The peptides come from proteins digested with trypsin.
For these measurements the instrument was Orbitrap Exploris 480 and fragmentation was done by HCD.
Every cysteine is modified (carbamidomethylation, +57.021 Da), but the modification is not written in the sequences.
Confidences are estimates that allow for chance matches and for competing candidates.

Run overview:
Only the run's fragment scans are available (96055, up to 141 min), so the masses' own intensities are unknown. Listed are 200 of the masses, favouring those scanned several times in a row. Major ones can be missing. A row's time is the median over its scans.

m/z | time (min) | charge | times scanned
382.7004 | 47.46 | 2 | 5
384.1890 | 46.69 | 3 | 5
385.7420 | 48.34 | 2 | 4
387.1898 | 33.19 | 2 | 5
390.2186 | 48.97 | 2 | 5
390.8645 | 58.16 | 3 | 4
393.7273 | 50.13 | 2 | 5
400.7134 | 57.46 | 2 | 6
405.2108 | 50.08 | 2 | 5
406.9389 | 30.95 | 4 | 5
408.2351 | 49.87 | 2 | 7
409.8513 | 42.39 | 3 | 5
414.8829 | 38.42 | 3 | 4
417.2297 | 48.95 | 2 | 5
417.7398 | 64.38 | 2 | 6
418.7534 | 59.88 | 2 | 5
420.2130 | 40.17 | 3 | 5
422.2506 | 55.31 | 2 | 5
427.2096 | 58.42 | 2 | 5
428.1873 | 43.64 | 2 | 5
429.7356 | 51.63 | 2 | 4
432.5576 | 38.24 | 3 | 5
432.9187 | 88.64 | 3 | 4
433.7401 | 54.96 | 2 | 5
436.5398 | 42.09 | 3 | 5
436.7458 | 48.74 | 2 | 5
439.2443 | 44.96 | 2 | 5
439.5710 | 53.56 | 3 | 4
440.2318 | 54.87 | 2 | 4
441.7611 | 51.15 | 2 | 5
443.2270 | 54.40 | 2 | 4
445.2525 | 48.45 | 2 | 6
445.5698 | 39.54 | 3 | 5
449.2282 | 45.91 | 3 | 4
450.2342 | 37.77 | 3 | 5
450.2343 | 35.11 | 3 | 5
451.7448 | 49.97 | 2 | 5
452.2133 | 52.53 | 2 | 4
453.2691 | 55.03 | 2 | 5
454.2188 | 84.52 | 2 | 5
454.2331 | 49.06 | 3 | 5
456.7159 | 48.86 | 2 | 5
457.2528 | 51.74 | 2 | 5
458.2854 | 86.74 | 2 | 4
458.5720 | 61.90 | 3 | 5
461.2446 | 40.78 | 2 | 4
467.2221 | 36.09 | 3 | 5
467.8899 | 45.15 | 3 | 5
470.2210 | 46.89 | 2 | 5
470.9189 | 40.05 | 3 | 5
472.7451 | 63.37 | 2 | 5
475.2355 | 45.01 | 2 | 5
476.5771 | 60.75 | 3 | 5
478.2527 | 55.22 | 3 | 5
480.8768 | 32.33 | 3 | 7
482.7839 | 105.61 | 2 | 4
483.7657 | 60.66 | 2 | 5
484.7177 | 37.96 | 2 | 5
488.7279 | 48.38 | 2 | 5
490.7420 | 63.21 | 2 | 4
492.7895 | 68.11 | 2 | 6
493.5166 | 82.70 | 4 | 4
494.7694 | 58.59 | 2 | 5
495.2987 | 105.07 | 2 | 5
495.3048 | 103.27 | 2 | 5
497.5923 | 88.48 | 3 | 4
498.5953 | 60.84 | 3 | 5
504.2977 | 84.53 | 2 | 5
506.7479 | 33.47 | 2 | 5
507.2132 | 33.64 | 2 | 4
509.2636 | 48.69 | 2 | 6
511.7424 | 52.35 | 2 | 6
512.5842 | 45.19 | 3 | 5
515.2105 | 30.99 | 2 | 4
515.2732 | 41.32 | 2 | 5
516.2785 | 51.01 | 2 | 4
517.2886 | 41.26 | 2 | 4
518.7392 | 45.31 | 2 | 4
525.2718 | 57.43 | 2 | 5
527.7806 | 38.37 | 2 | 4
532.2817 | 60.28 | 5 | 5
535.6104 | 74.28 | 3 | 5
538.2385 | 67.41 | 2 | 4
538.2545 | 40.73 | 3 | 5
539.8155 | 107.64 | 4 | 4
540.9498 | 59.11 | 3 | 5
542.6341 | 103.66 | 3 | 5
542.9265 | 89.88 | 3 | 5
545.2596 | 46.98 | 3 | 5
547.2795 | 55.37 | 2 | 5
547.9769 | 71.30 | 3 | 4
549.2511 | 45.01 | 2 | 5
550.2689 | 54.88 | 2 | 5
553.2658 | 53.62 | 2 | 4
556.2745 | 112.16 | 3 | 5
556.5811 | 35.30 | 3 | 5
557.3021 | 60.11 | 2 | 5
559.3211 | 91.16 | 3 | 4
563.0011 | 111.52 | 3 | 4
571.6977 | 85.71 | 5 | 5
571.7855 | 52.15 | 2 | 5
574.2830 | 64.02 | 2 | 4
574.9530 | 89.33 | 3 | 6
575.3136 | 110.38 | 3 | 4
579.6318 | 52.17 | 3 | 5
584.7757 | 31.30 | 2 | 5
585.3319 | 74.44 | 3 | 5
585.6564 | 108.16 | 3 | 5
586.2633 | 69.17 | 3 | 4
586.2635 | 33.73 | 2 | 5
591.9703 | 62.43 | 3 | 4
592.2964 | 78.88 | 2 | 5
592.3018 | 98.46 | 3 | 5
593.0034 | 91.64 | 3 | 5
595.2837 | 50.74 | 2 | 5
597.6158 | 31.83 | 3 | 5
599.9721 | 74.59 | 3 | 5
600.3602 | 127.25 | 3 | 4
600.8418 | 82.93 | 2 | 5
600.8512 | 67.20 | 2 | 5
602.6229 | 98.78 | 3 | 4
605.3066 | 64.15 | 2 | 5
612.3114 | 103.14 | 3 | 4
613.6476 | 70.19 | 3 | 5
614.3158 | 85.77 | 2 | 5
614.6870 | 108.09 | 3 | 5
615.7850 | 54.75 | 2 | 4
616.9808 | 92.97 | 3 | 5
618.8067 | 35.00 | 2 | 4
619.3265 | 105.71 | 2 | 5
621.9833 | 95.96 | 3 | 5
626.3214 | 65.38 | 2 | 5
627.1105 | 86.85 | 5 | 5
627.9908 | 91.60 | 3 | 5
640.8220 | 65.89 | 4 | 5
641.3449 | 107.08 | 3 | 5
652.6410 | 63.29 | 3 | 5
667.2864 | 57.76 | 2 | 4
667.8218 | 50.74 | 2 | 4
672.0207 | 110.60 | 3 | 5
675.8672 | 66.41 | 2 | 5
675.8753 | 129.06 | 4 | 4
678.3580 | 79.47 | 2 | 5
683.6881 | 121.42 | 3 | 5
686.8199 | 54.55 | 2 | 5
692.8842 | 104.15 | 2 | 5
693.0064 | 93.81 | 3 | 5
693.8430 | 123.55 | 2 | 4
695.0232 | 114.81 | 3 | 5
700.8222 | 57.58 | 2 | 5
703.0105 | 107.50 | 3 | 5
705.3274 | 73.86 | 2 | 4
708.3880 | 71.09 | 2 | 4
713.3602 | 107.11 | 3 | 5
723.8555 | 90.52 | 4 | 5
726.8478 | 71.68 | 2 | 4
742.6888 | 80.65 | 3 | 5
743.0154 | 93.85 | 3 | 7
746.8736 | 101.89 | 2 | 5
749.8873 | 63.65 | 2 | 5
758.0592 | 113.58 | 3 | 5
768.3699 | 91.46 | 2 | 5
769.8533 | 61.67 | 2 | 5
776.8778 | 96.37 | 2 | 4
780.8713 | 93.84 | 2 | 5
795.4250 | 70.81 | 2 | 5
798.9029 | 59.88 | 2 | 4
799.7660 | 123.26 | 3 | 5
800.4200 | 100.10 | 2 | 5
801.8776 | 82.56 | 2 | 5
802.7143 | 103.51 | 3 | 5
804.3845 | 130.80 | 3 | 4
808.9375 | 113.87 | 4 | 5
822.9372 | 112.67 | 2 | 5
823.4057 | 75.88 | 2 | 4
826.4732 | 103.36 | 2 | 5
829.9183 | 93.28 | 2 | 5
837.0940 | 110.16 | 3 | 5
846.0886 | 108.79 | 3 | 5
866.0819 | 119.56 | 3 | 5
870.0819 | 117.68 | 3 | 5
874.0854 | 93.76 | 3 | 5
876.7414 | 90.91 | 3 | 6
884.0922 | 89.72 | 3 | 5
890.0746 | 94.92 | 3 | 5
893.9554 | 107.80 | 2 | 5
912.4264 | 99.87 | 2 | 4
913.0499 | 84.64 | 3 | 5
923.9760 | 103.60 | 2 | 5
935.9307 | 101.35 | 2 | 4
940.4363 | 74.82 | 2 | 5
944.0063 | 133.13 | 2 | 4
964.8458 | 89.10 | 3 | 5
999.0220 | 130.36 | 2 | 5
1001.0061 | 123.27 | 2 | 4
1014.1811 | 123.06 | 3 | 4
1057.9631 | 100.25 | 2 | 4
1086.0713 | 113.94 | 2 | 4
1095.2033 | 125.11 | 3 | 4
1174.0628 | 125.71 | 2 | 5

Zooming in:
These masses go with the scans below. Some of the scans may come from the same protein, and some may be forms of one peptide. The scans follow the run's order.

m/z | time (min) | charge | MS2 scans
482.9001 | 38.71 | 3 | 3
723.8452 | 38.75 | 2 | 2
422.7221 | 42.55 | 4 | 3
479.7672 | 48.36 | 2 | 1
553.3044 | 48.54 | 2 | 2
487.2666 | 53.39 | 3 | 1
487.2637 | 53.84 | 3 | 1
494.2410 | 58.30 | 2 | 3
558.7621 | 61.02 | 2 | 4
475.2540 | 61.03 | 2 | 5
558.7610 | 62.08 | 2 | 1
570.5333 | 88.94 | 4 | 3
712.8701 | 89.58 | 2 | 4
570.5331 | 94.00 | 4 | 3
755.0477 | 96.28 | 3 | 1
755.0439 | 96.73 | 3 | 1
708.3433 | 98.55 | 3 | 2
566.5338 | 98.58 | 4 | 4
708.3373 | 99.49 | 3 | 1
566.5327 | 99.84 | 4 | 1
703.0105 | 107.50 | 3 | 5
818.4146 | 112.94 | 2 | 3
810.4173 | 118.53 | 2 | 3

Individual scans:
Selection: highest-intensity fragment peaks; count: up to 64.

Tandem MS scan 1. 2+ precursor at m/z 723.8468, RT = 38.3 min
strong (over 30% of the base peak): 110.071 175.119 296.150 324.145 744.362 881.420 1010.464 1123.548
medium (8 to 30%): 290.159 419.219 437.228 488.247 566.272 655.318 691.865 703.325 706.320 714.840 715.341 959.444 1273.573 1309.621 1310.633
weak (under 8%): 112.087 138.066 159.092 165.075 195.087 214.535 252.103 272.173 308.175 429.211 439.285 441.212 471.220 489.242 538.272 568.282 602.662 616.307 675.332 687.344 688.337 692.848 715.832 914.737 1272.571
Candidate peptides:
  HWIEHGAQPTDR | 0.99
Protein: Small ribosomal subunit protein bS16 (rpsP, Q1MAK5, Rhizobium johnstonii)
Identified fragments: 110.071 immonium H, 112.087 immonium R-NH3, 159.092 immonium W, 175.119 y1+, 195.087 internal HG, 296.150 a2+, 324.145 b2+, 419.219 b3-H2O+, 429.211 internal WIE, 437.228 b3+, 441.212 y8++, 471.220 y4-NH3+, 488.247 y4+, 566.272 b4+, 616.307 y5+, 655.318 y11++, 675.332 a5+, 687.344 y6+, 703.325 b5+, 714.840 precursor-H2O++, 715.341 precursor-NH3++, 744.362 y7+, 881.420 y8+, 959.444 b8+, 1010.464 y9+, 1123.548 y10+, 1272.571 b11+, 1309.621 y11+, 1310.633 y11+ M+1

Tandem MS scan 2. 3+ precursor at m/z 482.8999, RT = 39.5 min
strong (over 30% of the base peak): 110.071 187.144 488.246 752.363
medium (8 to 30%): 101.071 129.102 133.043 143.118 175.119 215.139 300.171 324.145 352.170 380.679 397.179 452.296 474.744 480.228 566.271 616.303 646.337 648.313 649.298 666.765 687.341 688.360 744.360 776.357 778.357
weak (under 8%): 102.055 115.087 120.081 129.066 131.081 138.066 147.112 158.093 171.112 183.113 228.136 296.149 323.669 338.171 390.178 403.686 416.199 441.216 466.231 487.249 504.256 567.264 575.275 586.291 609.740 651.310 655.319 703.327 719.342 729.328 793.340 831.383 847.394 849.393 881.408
Same neutral mass as scan 1, in a different charge state. Recurring here: that scan's b5+, y1+, y4+, y5+, y6+, y7+, y8++ and y11++.
Candidate peptides:
  HWIEHGAQPTDR | 0.99
Protein: Small ribosomal subunit protein bS16 (rpsP, Q1MAK5, Rhizobium johnstonii)
Identified fragments: 101.071 immonium Q, 102.055 immonium E, 110.071 immonium H, 129.066 internal GA, 158.093 y1-NH3+, 175.119 y1+, 296.149 a2+, 300.171 internal WI, 324.145 b2+, 352.170 b5++, 380.679 b6++, 416.199 b7++, 441.216 y8++, 480.228 b8++, 488.246 y4+, 566.271 b4+, 616.303 y5+, 655.319 y11++, 687.341 y6+, 703.327 b5+, 744.360 y7+, 831.383 b7+

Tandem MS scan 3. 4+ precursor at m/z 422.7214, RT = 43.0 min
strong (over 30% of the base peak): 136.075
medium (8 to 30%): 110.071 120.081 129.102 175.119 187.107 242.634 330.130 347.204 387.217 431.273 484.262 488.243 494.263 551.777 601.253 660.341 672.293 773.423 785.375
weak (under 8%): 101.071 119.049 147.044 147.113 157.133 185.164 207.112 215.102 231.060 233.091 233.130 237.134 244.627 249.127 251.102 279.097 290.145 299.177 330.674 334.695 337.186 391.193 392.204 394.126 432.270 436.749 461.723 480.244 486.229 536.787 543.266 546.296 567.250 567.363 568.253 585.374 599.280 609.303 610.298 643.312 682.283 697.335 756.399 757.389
Against scan 2, this peptide measures about 241.18 Da heavier. Recurring here: that scan's y1+ and y4+. Shifted by that mass, divided by the ion's charge: that scan's b7++ to 536.787 (b9++ here).
Candidate peptides:
  IKHWIEHGAQPTDR | 0.90
Protein: Small ribosomal subunit protein bS16 (rpsP, Q1MAK5, Rhizobium johnstonii)
Identified fragments: 101.071 immonium Q, 110.071 immonium H, 175.119 y1+, 244.627 y4++, 290.145 y2+, 391.193 y3+, 488.243 y4+, 536.787 b9++, 599.280 y5-NH3+
Probably mixed in: YDDVLNDQRK [z=3] - 147.113 y1+, 279.097 b2+, 394.126 b3+, 431.273 y3+, 546.296 y4+, 660.341 y5+, 773.423 y6+

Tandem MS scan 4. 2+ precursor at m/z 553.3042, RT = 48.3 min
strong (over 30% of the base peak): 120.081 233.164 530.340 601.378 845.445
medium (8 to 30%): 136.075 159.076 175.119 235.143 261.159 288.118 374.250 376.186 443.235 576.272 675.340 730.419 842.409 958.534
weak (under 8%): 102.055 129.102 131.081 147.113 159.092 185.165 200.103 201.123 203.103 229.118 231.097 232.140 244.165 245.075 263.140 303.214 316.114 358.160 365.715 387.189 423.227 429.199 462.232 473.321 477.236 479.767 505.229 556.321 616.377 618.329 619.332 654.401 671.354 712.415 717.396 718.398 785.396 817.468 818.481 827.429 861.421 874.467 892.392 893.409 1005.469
Candidate peptides:
  FLDEAGVAKR | 0.99
Protein: Small ribosomal subunit protein bS16 (rpsP, Q1MAK5, Rhizobium johnstonii)
Identified fragments: 102.055 immonium E, 120.081 immonium F, 175.119 y1+, 201.123 internal LD-CO, 229.118 internal LD, 233.164 a2+, 245.075 internal DE, 261.159 b2+, 303.214 y2+, 316.114 internal DEA, 358.160 internal LDE, 365.715 y7++, 374.250 y3+, 376.186 b3+, 423.227 y8++, 429.199 internal LDEA, 473.321 y4+, 477.236 a4+, 479.767 y9++, 505.229 b4+, 530.340 y5+, 576.272 b5+, 601.378 y6+, 712.415 y7-H2O+, 730.419 y7+, 827.429 y8-H2O+, 845.445 y8+, 958.534 y9+
Probably mixed in: TGEVVQVM[Oxidation]PK [z=2] - 147.113 y1+, 159.076 b2+, 244.165 y2+, 288.118 b3+, 387.189 b4+, 618.329 y5+, 717.396 y6+

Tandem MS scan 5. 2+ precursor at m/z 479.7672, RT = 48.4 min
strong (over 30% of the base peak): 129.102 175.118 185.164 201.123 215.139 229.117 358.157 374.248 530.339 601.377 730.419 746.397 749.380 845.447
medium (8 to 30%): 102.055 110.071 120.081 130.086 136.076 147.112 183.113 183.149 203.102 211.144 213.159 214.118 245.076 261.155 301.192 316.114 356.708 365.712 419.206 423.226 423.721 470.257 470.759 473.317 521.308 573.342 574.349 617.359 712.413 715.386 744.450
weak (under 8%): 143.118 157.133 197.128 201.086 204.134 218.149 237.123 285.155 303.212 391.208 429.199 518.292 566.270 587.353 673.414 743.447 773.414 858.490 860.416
Against scan 4, the neutral mass is about 147.07 Da lighter. Shared peaks include scan 4's y3+, y4+, y5+, y6+, y7+, y7++, y8+ and y8++. Moved by the same mass: that scan's b3+ to 229.117 (b2+ here), b4+ to 358.157 (b3+ here), b5+ to 429.199 (b4+ here).
Candidate peptides:
  LDEAGVAKR | 0.99
Protein: Small ribosomal subunit protein bS16 (rpsP, Q1MAK5, Rhizobium johnstonii)
Identified fragments: 102.055 immonium E, 175.118 y1+, 201.086 internal EA, 201.123 a2+, 229.117 b2+, 245.076 internal DE, 301.192 y6++, 303.212 y2+, 316.114 internal DEA, 356.708 y7-H2O++, 358.157 b3+, 365.712 y7++, 374.248 y3+, 423.226 y8++, 429.199 b4+, 470.759 precursor-H2O++, 473.317 y4+, 530.339 y5+, 601.377 y6+, 712.413 y7-H2O+, 730.419 y7+, 845.447 y8+

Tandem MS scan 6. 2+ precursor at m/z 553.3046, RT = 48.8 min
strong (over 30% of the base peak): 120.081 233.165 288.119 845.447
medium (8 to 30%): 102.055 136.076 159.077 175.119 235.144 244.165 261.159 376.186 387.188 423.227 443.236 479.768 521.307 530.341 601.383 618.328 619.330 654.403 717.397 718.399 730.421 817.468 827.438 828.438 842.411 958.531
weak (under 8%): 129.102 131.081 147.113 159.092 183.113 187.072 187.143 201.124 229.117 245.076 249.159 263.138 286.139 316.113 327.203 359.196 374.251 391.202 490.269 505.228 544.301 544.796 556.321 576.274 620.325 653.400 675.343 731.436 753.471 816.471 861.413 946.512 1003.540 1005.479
Same precursor as scan 4 and at about the same time. Recurring here: that scan's y3+, y5+, y6+, y7+, y8+, y8++, y9+ and y9++.
Candidate peptides:
  FLDEAGVAKR | 0.99
Protein: Small ribosomal subunit protein bS16 (rpsP, Q1MAK5, Rhizobium johnstonii)
Identified fragments: 102.055 immonium E, 120.081 immonium F, 175.119 y1+, 201.124 internal LD-CO, 229.117 internal LD, 233.165 a2+, 245.076 internal DE, 261.159 b2+, 316.113 internal DEA, 374.251 y3+, 376.186 b3+, 423.227 y8++, 479.768 y9++, 505.228 b4+, 530.341 y5+, 544.301 precursor-H2O++, 544.796 precursor-NH3++, 601.383 y6+, 730.421 y7+, 827.438 y8-H2O+, 845.447 y8+, 958.531 y9+
Probably mixed in: TGEVVQVM[Oxidation]PK [z=2] - 147.113 y1+, 159.077 b2+, 244.165 y2+, 288.119 b3+, 387.188 b4+, 391.202 y3+, 490.269 y4+, 618.328 y5+, 717.397 y6+

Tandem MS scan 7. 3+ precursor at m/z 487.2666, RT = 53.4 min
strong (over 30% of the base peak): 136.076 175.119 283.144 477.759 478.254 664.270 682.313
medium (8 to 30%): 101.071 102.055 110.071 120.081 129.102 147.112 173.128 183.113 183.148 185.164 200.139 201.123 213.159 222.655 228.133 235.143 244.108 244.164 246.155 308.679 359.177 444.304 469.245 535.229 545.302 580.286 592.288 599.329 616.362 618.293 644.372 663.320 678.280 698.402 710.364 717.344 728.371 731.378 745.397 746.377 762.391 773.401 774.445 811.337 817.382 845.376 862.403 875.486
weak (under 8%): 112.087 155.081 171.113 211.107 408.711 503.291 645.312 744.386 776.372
Candidate peptides:
  RPYYHVVLADAR | 0.99
Protein: Small ribosomal subunit protein bS16 (rpsP, Q1MAK5, Rhizobium johnstonii)
Identified fragments: 110.071 immonium H, 112.087 immonium R-NH3, 136.076 immonium Y, 175.119 y1+, 246.155 y2+, 359.177 b5++, 408.711 b6++, 545.302 y5+, 580.286 b4+, 644.372 y6+, 717.344 b5+

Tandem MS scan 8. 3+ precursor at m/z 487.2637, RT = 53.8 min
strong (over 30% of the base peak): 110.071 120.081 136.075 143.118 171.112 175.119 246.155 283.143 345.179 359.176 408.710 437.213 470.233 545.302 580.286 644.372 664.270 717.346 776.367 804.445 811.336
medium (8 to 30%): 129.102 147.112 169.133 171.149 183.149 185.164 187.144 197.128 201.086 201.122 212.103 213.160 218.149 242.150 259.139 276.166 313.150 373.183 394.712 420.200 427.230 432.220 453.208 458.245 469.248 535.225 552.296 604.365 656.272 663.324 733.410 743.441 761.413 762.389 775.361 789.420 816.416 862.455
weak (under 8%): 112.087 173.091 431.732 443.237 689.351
Same precursor as scan 7 and at about the same time. Shared peaks include that scan's b4+, b5+, b5++, b6++, y1+, y2+, y5+ and y6+.
Candidate peptides:
  RPYYHVVLADAR | 0.99
Protein: Small ribosomal subunit protein bS16 (rpsP, Q1MAK5, Rhizobium johnstonii)
Identified fragments: 110.071 immonium H, 112.087 immonium R-NH3, 136.075 immonium Y, 175.119 y1+, 185.164 internal VL-CO, 213.160 internal VL, 246.155 y2+, 359.176 b5++, 408.710 b6++, 432.220 y4+, 458.245 b7++, 545.302 y5+, 580.286 b4+, 644.372 y6+, 689.351 a5+, 717.346 b5+, 743.441 y7+, 816.416 b6+

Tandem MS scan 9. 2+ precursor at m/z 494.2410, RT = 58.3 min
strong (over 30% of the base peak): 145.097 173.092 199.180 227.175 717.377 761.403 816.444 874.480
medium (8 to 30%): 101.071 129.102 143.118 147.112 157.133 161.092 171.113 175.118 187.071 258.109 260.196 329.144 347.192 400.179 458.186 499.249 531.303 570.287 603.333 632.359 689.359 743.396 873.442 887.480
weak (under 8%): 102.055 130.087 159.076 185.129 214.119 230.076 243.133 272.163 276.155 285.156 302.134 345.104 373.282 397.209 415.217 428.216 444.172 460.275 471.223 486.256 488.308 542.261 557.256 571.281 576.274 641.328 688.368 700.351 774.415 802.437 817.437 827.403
Candidate peptides:
  VADAAAAAADAA | 0.85
  none of these | 0.15
Protein: Small ribosomal subunit protein bS16 (rpsP, Q1MAK5, Rhizobium johnstonii)
Identified fragments: 143.118 a2+, 161.092 y2+, 171.113 b2+, 258.109 y3-H2O+, 329.144 y4-H2O+, 400.179 y5-H2O+, 428.216 b5+, 471.223 y6-H2O+, 499.249 b6+, 542.261 y7-H2O+, 570.287 b7+, 641.328 b8+, 827.403 b10+

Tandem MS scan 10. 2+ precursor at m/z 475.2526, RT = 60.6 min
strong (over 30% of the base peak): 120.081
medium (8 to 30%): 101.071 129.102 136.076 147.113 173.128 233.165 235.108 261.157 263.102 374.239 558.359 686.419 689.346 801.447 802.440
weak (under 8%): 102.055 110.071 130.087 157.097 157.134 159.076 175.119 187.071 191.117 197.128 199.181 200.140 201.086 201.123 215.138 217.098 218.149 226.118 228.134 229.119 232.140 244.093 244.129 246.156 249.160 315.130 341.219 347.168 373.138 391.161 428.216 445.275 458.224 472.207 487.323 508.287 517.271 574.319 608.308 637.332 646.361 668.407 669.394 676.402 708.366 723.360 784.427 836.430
Compared with scan 4, this peptide measures about 156.10 Da lighter. The peaks in common include that scan's b2+. Shifted by that mass: that scan's y2+ to 147.113 (y1+ here), y3+ to 218.149 (y2+ here), y5+ to 374.239 (y4+ here), y6+ to 445.275 (y5+ here), y7+ to 574.319 (y6+ here).
Candidate peptides:
  FLDEAGVAK | 0.99
Protein: Small ribosomal subunit protein bS16 (rpsP, Q1MAK5, Rhizobium johnstonii)
Identified fragments: 102.055 immonium E, 120.081 immonium F, 129.102 y1-H2O+, 130.087 y1-NH3+, 147.113 y1+, 157.097 internal GV, 200.140 y2-H2O+, 201.086 internal EA, 201.123 y2-NH3+, 218.149 y2+, 228.134 internal AGV, 229.119 internal LD, 233.165 a2+, 261.157 b2+, 373.138 internal DEAG, 374.239 y4+, 445.275 y5+, 574.319 y6+, 689.346 y7+, 784.427 y8-H2O+
Probably mixed in: FDQALLNK [z=2] - 263.102 b2+, 391.161 b3+, 487.323 y4+, 558.359 y5+, 686.419 y6+, 801.447 y7+

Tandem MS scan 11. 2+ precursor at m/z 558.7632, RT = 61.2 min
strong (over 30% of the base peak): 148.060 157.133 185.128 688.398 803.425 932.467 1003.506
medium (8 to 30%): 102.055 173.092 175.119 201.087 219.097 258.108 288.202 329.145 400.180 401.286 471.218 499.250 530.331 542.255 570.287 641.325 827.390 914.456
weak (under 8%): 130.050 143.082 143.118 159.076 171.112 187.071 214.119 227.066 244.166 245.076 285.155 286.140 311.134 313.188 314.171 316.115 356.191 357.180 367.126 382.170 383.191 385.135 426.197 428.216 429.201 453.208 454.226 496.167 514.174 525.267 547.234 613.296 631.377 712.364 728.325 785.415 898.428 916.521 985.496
Against scan 9, this peptide measures about 129.04 Da heavier. Shared peaks include that scan's b2+, b5+, b6+, b7+, b8+ and b10+.
Candidate peptides:
  VADAAAAAADAAE | 0.99
Protein: Small ribosomal subunit protein bS16 (rpsP, Q1MAK5, Rhizobium johnstonii)
Identified fragments: 102.055 immonium E, 130.050 y1-H2O+, 143.118 a2+, 148.060 y1+, 171.112 b2+, 201.087 y2-H2O+, 219.097 y2+, 286.140 b3+, 357.180 b4+, 428.216 b5+, 499.250 b6+, 547.234 y6+, 570.287 b7+, 641.325 b8+, 712.364 b9+, 827.390 b10+, 898.428 b11+
Probably mixed in: IAEDGTEIIR [z=2] - 175.119 y1+, 185.128 b2+, 288.202 y2+, 314.171 b3+, 401.286 y3+, 429.201 b4+, 530.331 y4+, 631.377 y5+, 688.398 y6+, 803.425 y7+, 932.467 y8+, 1003.506 y9+

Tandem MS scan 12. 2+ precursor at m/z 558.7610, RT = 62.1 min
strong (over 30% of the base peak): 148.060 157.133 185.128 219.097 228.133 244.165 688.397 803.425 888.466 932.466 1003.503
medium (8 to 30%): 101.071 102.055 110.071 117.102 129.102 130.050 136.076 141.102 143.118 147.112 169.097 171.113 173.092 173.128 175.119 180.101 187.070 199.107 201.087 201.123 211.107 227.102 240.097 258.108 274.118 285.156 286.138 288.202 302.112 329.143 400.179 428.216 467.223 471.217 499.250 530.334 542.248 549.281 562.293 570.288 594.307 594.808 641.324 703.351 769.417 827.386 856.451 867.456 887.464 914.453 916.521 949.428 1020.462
The same precursor as scan 11. Shared peaks include that scan's b3+, b5+, b6+, b7+, b8+, b10+, y1+ and y2+.
Candidate peptides:
  VADAAAAAADAAE | 0.99
Protein: Small ribosomal subunit protein bS16 (rpsP, Q1MAK5, Rhizobium johnstonii)
Identified fragments: 102.055 immonium E, 130.050 y1-H2O+, 143.118 a2+, 148.060 y1+, 171.113 b2+, 201.087 y2-H2O+, 219.097 y2+, 286.138 b3+, 428.216 b5+, 499.250 b6+, 570.288 b7+, 641.324 b8+, 827.386 b10+
Probably mixed in: IAEDGTEIIR [z=2] - 175.119 y1+, 185.128 b2+, 288.202 y2+, 688.397 y6+, 803.425 y7+, 932.466 y8+, 1003.503 y9+

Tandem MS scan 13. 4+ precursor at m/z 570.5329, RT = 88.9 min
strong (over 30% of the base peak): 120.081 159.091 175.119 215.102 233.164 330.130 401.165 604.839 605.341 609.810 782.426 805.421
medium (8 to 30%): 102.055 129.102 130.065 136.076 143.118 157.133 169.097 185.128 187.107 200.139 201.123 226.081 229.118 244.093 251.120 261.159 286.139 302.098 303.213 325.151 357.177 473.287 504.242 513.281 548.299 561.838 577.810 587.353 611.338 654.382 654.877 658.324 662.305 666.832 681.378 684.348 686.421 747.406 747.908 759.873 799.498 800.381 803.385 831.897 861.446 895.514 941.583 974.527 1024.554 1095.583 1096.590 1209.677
Candidate peptides:
  FLENLGSWNPM[Oxidation]LAKDDEKR | 0.99
Protein: Small ribosomal subunit protein bS16 (rpsP, Q1MAK5, Rhizobium johnstonii)
Identified fragments: 102.055 immonium E, 120.081 immonium F, 159.091 immonium W, 175.119 y1+, 233.164 a2+, 261.159 b2+, 303.213 y2+, 357.177 internal LEN, 504.242 b4+, 577.810 y10-CH4SO++, 609.810 y10++, 658.324 y11-NH3++, 662.305 y5+, 666.832 y11++, 759.873 y12++, 803.385 y13++, 831.897 y14++, 861.446 y7+, 974.527 y8+
Probably mixed in: VDDAVLAELTAHQAVR [z=3] - 215.102 b2+, 330.130 b3+, 401.165 b4+, 681.378 y6+, 782.426 y7+, 895.514 y8+, 1024.554 y9+, 1095.583 y10+

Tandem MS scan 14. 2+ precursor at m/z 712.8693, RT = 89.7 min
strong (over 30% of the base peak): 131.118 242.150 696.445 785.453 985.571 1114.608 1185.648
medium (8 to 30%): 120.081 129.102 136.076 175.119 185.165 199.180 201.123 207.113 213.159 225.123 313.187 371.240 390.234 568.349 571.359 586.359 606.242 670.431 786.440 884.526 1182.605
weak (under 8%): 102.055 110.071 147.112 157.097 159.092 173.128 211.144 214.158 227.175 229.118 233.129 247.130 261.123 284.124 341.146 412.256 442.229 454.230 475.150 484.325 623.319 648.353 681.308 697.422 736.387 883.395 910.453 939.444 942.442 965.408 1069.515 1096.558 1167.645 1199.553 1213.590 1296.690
Candidate peptides: unknown

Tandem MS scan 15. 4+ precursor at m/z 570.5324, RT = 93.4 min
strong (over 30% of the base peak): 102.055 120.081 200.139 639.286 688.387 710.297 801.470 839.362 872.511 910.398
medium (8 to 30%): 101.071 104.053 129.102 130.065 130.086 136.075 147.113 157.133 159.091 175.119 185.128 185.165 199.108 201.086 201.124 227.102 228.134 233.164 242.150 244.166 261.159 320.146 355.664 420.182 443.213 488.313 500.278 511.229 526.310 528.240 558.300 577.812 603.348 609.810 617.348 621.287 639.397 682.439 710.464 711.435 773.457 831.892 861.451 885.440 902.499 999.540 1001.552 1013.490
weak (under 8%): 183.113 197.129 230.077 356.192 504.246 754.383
The same precursor as scan 13, but 4 min later. Shared peaks include that scan's b2+, b4+, y1+, y7+, y10++ and y14++.
Candidate peptides:
  FLENLGSWNPM[Oxidation]LAKDDEKR | 0.90
Protein: Small ribosomal subunit protein bS16 (rpsP, Q1MAK5, Rhizobium johnstonii)
Identified fragments: 102.055 immonium E, 104.053 immonium M, 120.081 immonium F, 159.091 immonium W, 175.119 y1+, 233.164 a2+, 261.159 b2+, 504.246 b4+, 577.812 y10-CH4SO++, 609.810 y10++, 831.892 y14++, 861.451 y7+

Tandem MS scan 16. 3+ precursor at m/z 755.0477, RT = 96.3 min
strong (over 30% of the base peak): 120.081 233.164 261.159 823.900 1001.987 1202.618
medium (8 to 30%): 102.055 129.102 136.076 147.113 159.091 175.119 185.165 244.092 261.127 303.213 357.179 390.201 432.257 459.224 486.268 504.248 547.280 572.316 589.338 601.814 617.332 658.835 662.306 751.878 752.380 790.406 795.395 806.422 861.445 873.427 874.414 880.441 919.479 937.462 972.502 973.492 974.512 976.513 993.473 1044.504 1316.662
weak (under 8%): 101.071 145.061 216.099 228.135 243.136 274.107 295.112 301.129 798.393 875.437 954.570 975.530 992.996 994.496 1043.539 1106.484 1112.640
Relative to scan 15, the neutral mass is about 15.98 Da lighter. The peaks in common include scan 15's b2+, b4+, y1+ and y7+. Shifted by that mass, divided by the ion's charge: that scan's y10++ to 601.814, y14++ to 823.900.
Candidate peptides:
  FLENLGSWNPMLAKDDEKR | 0.99
Protein: Small ribosomal subunit protein bS16 (rpsP, Q1MAK5, Rhizobium johnstonii)
Identified fragments: 102.055 immonium E, 120.081 immonium F, 145.061 internal GS, 159.091 immonium W, 175.119 y1+, 216.099 internal EN-CO, 228.135 internal NL, 233.164 a2+, 243.136 internal LE, 244.092 internal EN, 261.159 b2+, 301.129 internal WN, 303.213 y2+, 357.179 internal LEN, 390.201 b3+, 432.257 y3+, 504.248 b4+, 547.280 y4+, 601.814 y10++, 617.332 b5+, 658.835 y11++, 662.306 y5+, 751.878 y12++, 752.380 y12++ M+1, 790.406 y6+, 795.395 y13++, 823.900 y14++, 861.445 y7+, 880.441 y15++, 937.462 y16++, 974.512 y8+, 993.473 y17-NH3++, 1001.987 y17++, 1202.618 y10+, 1316.662 y11+

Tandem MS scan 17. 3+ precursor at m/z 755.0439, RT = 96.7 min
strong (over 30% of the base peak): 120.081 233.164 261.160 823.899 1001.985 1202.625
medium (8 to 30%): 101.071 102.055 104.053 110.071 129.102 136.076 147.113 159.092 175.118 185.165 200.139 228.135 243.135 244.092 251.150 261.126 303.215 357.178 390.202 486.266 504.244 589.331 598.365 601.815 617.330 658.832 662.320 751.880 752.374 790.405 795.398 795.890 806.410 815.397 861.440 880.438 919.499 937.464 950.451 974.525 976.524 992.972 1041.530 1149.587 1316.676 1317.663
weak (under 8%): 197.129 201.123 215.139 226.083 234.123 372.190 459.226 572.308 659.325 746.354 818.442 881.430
Same precursor as scan 16 and at about the same time. The peaks in common include that scan's y11+, y11++, y12++, y13++, y14++, y15++, y16++ and y17++.
Candidate peptides:
  FLENLGSWNPMLAKDDEKR | 0.99
Protein: Small ribosomal subunit protein bS16 (rpsP, Q1MAK5, Rhizobium johnstonii)
Identified fragments: 102.055 immonium E, 104.053 immonium M, 120.081 immonium F, 159.092 immonium W, 175.118 y1+, 200.139 internal AK, 215.139 internal LE-CO, 226.083 internal EN-H2O, 228.135 internal NL, 233.164 a2+, 243.135 internal LE, 244.092 internal EN, 261.160 b2+, 303.215 y2+, 357.178 internal LEN, 372.190 b3-H2O+, 390.202 b3+, 504.244 b4+, 589.331 a5+, 601.815 y10++, 617.330 b5+, 658.832 y11++, 662.320 y5+, 751.880 y12++, 790.405 y6+, 795.398 y13++, 815.397 y14-NH3++, 823.899 y14++, 861.440 y7+, 880.438 y15++, 937.464 y16++, 974.525 y8+, 992.972 y17-H2O++, 1001.985 y17++, 1202.625 y10+, 1316.676 y11+

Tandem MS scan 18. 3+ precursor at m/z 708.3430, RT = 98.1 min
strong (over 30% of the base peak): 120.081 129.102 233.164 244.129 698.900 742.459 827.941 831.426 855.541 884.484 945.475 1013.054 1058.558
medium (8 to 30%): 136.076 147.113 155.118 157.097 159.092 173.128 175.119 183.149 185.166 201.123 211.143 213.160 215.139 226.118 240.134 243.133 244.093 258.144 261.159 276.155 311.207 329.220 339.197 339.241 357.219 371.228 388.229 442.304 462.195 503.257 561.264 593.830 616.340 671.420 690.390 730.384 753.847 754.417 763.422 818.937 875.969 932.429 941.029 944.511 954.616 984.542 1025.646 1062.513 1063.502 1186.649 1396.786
Compared with scan 13, this peptide measures about 156.10 Da lighter. Recurring here: that scan's b2+. Shifted by that mass, divided by the ion's charge: that scan's y2+ to 147.113 (y1+ here), y14++ to 753.847 (y13++ here).
Candidate peptides:
  FLENLGSWNPM[Oxidation]LAKDDEK | 0.90
Protein: Small ribosomal subunit protein bS16 (rpsP, Q1MAK5, Rhizobium johnstonii)
Identified fragments: 120.081 immonium F, 129.102 y1-H2O+, 147.113 y1+, 159.092 immonium W, 233.164 a2+, 258.144 y2-H2O+, 261.159 b2+, 276.155 y2+, 753.847 y13++, 1062.513 y9+

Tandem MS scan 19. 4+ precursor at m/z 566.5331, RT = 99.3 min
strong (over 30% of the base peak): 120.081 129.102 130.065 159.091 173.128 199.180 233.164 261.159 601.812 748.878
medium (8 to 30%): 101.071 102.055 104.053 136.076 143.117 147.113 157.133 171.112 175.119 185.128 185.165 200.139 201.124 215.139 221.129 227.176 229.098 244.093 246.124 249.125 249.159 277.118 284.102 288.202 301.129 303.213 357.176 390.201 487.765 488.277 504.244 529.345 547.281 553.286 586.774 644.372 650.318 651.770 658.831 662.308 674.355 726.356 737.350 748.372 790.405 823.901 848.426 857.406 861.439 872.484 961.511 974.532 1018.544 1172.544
The same neutral mass as scan 17, at another charge, but 3 min later. Shared peaks include that scan's y2+, y5+, y6+, y7+, y8+, y10++, y11++ and y14++.
Candidate peptides:
  FLENLGSWNPMLAKDDEKR | 0.99
Protein: Small ribosomal subunit protein bS16 (rpsP, Q1MAK5, Rhizobium johnstonii)
Identified fragments: 102.055 immonium E, 104.053 immonium M, 120.081 immonium F, 143.117 internal LG-CO, 157.133 internal LA-CO, 159.091 immonium W, 171.112 internal LG, 175.119 y1+, 185.128 internal LA, 200.139 internal AK, 229.098 internal PM, 233.164 a2+, 244.093 internal EN, 261.159 b2+, 301.129 internal WN, 303.213 y2+, 357.176 internal LEN, 390.201 b3+, 487.765 y8++, 504.244 b4+, 547.281 y4+, 553.286 y9++, 601.812 y10++, 650.318 y11-NH3++, 658.831 y11++, 662.308 y5+, 674.355 b6+, 790.405 y6+, 823.901 y14++, 861.439 y7+, 974.532 y8+

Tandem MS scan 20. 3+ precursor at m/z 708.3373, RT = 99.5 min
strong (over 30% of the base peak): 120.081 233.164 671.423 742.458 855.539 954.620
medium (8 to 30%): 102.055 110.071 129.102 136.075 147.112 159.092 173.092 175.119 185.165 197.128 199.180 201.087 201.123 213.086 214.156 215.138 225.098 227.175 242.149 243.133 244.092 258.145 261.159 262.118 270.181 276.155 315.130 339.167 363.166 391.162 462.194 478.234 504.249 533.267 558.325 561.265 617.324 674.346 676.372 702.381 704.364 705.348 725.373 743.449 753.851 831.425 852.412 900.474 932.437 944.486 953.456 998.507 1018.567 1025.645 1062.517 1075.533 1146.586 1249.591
Same precursor as scan 18. The peaks in common include that scan's b2+, y1+, y2+, y9+ and y13++.
Candidate peptides:
  FLENLGSWNPM[Oxidation]LAKDDEK | 0.90
Protein: Small ribosomal subunit protein bS16 (rpsP, Q1MAK5, Rhizobium johnstonii)
Identified fragments: 102.055 immonium E, 120.081 immonium F, 129.102 y1-H2O+, 147.112 y1+, 159.092 immonium W, 233.164 a2+, 258.145 y2-H2O+, 261.159 b2+, 276.155 y2+, 504.249 b4+, 617.324 b5+, 674.346 b6+, 705.348 y6+, 753.851 y13++, 1062.517 y9+

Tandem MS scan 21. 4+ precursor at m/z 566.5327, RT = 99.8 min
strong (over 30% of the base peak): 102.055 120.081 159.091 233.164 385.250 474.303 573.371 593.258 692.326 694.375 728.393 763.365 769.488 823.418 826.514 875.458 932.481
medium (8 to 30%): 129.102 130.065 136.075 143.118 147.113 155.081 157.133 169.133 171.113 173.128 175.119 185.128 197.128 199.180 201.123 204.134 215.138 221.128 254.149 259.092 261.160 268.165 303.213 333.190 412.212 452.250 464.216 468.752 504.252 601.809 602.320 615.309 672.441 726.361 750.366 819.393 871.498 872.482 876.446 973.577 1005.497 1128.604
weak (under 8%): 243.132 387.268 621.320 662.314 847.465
The same precursor as scan 19. Shared peaks include scan 19's b2+, b4+, y1+, y2+, y5+ and y10++.
Candidate peptides:
  FLENLGSWNPMLAKDDEKR | 0.90
Protein: Small ribosomal subunit protein bS16 (rpsP, Q1MAK5, Rhizobium johnstonii)
Identified fragments: 102.055 immonium E, 120.081 immonium F, 159.091 immonium W, 175.119 y1+, 233.164 a2+, 261.160 b2+, 303.213 y2+, 504.252 b4+, 601.809 y10++, 662.314 y5+

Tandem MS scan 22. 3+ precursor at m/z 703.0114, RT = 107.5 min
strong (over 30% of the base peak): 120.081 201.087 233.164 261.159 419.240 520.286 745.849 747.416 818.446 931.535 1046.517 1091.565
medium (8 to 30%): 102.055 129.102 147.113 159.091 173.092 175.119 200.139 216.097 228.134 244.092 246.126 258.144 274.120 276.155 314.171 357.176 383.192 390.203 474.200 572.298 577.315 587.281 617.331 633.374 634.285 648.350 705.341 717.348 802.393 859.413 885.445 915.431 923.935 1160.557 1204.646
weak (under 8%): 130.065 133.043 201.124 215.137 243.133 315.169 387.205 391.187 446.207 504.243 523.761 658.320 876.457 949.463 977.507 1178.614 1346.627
Relative to scan 20, the neutral mass is about 15.98 Da lighter. Shared peaks include scan 20's b2+, b4+, b5+, y1+, y2+ and y6+. Shifted by that mass, divided by the ion's charge: scan 20's y9+ to 1046.517, y13++ to 745.849.
Candidate peptides:
  FLENLGSWNPMLAKDDEK | 0.99
Protein: Small ribosomal subunit protein bS16 (rpsP, Q1MAK5, Rhizobium johnstonii)
Identified fragments: 102.055 immonium E, 120.081 immonium F, 129.102 y1-H2O+, 147.113 y1+, 159.091 immonium W, 200.139 internal AK, 215.137 internal LE-CO, 216.097 internal EN-CO, 228.134 internal NL, 233.164 a2+, 243.133 internal LE, 244.092 internal EN, 258.144 y2-H2O+, 261.159 b2+, 274.120 internal SW, 276.155 y2+, 357.176 internal LEN, 390.203 b3+, 391.187 y3+, 504.243 b4+, 523.761 y9++, 617.331 b5+, 705.341 y6+, 717.348 y12++, 745.849 y13++, 802.393 y14++, 859.413 y15++, 915.431 y16-NH3++, 923.935 y16++, 949.463 y8+, 1046.517 y9+, 1160.557 y10+, 1346.627 y11+
Probably mixed in: AEICLANITPFR [z=2] - 175.119 y1+, 201.087 b2+, 314.171 b3+, 419.240 y3+, 474.200 b4+, 520.286 y4+, 587.281 b5+, 633.374 y5+, 658.320 b6+, 747.416 y6+, 818.446 y7+, 885.445 b8+, 931.535 y8+, 1091.565 y9+, 1204.646 y10+

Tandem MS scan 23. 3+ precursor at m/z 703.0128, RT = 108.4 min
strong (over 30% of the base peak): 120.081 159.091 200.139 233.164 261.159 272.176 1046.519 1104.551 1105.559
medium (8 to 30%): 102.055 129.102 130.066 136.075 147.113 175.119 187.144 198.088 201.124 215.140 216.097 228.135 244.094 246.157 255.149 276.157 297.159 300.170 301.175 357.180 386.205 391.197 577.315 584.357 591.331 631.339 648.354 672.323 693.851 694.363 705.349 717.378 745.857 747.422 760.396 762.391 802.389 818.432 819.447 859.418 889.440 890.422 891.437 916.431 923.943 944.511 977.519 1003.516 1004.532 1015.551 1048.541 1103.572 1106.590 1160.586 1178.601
The same precursor as scan 22. Shared peaks include that scan's y1+, y2+, y6+, y9+, y13++, y14++, y15++ and y16++.
Candidate peptides:
  FLENLGSWNPMLAKDDEK | 0.99
Protein: Small ribosomal subunit protein bS16 (rpsP, Q1MAK5, Rhizobium johnstonii)
Identified fragments: 102.055 immonium E, 120.081 immonium F, 129.102 y1-H2O+, 130.066 y2-NH3++, 147.113 y1+, 159.091 immonium W, 233.164 a2+, 261.159 b2+, 276.157 y2+, 357.180 internal LEN, 705.349 y6+, 745.857 y13++, 802.389 y14++, 818.432 y7+, 859.418 y15++, 916.431 b16++, 923.943 y16++, 1046.519 y9+

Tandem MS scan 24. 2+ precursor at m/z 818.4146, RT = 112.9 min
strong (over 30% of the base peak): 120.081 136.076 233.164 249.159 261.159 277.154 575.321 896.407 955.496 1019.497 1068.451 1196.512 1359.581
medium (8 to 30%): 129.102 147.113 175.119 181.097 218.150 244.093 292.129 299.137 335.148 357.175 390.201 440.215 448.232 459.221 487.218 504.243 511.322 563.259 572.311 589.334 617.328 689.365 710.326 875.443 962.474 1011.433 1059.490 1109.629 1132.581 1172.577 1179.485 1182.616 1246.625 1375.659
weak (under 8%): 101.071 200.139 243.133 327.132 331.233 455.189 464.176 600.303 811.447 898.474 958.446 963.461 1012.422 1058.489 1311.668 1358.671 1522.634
Relative to scan 20, the neutral mass is about 487.18 Da lighter. Recurring here: that scan's b2+, b4+, b5+ and y1+.
Candidate peptides:
  FLENLGSWNPM[Oxidation]LAK | 0.99
Protein: Small ribosomal subunit protein bS16 (rpsP, Q1MAK5, Rhizobium johnstonii)
Identified fragments: 120.081 immonium F, 129.102 y1-H2O+, 147.113 y1+, 200.139 y2-H2O+, 218.150 y2+, 233.164 a2+, 261.159 b2+, 331.233 y3+, 357.175 internal LEN, 390.201 b3+, 487.218 b4-NH3+, 504.243 b4+, 511.322 y5-CH4SO+, 575.321 y5+, 589.334 a5+, 600.303 b5-NH3+, 617.328 b5+, 689.365 y6+, 811.447 y7-CH4SO+, 875.443 y7+, 898.474 y8-CH4SO+, 955.496 y9-CH4SO+, 962.474 y8+, 1019.497 y9+, 1132.581 y10+, 1246.625 y11+, 1311.668 y12-CH4SO+, 1375.659 y12+
Probably mixed in: IYYQGDWFDLCR [z=2] - 175.119 y1+, 277.154 b2+, 335.148 y2+, 440.215 b3+, 448.232 y3+, 563.259 y4+, 710.326 y5+, 896.407 y6+, 1011.433 y7+, 1068.451 y8+, 1196.512 y9+, 1359.581 y10+, 1522.634 y11+

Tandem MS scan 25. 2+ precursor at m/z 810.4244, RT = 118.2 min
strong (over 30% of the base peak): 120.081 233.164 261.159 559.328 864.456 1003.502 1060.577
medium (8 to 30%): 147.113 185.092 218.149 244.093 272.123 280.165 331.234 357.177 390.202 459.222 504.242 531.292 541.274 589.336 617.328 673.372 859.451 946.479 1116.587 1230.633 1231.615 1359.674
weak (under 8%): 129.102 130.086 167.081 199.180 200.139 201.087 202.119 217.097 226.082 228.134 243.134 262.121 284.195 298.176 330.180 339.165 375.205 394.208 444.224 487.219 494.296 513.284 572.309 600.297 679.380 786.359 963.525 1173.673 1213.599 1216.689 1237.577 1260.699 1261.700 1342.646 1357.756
Against scan 24, this peptide measures about 15.98 Da lighter. The peaks in common include scan 24's b2+, b3+, b4+, b5+, y1+, y2+ and y3+. Moved by the same mass: that scan's y5+ to 559.328, y6+ to 673.372, y7+ to 859.451, y8+ to 946.479, y9+ to 1003.502.
Candidate peptides:
  FLENLGSWNPMLAK | 0.90
Protein: Small ribosomal subunit protein bS16 (rpsP, Q1MAK5, Rhizobium johnstonii)
Identified fragments: 120.081 immonium F, 129.102 y1-H2O+, 130.086 y1-NH3+, 147.113 y1+, 200.139 y2-H2O+, 218.149 y2+, 226.082 internal EN-H2O, 228.134 internal NL, 233.164 a2+, 243.134 internal LE, 244.093 internal EN, 261.159 b2+, 331.234 y3+, 339.165 internal LEN-H2O, 357.177 internal LEN, 390.202 b3+, 444.224 internal LGSW, 487.219 b4-NH3+, 504.242 b4+, 559.328 y5+, 589.336 a5+, 600.297 b5-NH3+, 617.328 b5+, 673.372 y6+, 859.451 y7+, 946.479 y8+, 1003.502 y9+, 1116.587 y10+, 1213.599 y11-NH3+, 1230.633 y11+, 1342.646 y12-NH3+, 1359.674 y12+
Probably mixed in: GGFPSLPVPTSGLSFR [z=2] - 262.121 b3+, 864.456 y8+, 963.525 y9+, 1060.577 y10+, 1260.699 y12+, 1357.756 y13+

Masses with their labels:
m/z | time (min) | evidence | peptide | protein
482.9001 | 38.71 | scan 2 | HWIEHGAQPTDR | rpsP
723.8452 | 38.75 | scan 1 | HWIEHGAQPTDR | rpsP
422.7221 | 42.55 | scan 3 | IKHWIEHGAQPTDR | rpsP
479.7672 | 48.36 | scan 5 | LDEAGVAKR | rpsP
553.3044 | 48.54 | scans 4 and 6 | FLDEAGVAKR | rpsP
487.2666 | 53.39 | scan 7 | RPYYHVVLADAR | rpsP
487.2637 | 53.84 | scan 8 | RPYYHVVLADAR | rpsP
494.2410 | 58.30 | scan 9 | VADAAAAAADAA | rpsP
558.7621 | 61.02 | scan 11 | VADAAAAAADAAE | rpsP
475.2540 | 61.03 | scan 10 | FLDEAGVAK | rpsP
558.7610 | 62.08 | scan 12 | VADAAAAAADAAE | rpsP
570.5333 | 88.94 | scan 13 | FLENLGSWNPM[Oxidation]LAKDDEKR | rpsP
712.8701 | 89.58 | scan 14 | no label | -
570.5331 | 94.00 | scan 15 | FLENLGSWNPM[Oxidation]LAKDDEKR | rpsP
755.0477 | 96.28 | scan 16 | FLENLGSWNPMLAKDDEKR | rpsP
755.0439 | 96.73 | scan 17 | FLENLGSWNPMLAKDDEKR | rpsP
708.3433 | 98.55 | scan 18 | FLENLGSWNPM[Oxidation]LAKDDEK | rpsP
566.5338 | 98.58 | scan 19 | FLENLGSWNPMLAKDDEKR | rpsP
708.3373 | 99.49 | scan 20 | FLENLGSWNPM[Oxidation]LAKDDEK | rpsP
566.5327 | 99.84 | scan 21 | FLENLGSWNPMLAKDDEKR | rpsP
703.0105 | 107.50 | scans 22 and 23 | FLENLGSWNPMLAKDDEK | rpsP
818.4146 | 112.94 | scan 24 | FLENLGSWNPM[Oxidation]LAK | rpsP
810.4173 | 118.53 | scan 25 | FLENLGSWNPMLAK | rpsP

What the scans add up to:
- Scans 1, 2, 3, 4, 5, 6, 7, 8, 9, 10, 11, 12, 13, 15, 16, 17, 18, 19, 20, 21, 22, 23, 24 and 25: 11 peptides of Small ribosomal subunit protein bS16 (rpsP, Q1MAK5, Rhizobium johnstonii). These scans cover residues 15-26, 33-51, 59-72, 76-85 and 111-123 of its 123 residues.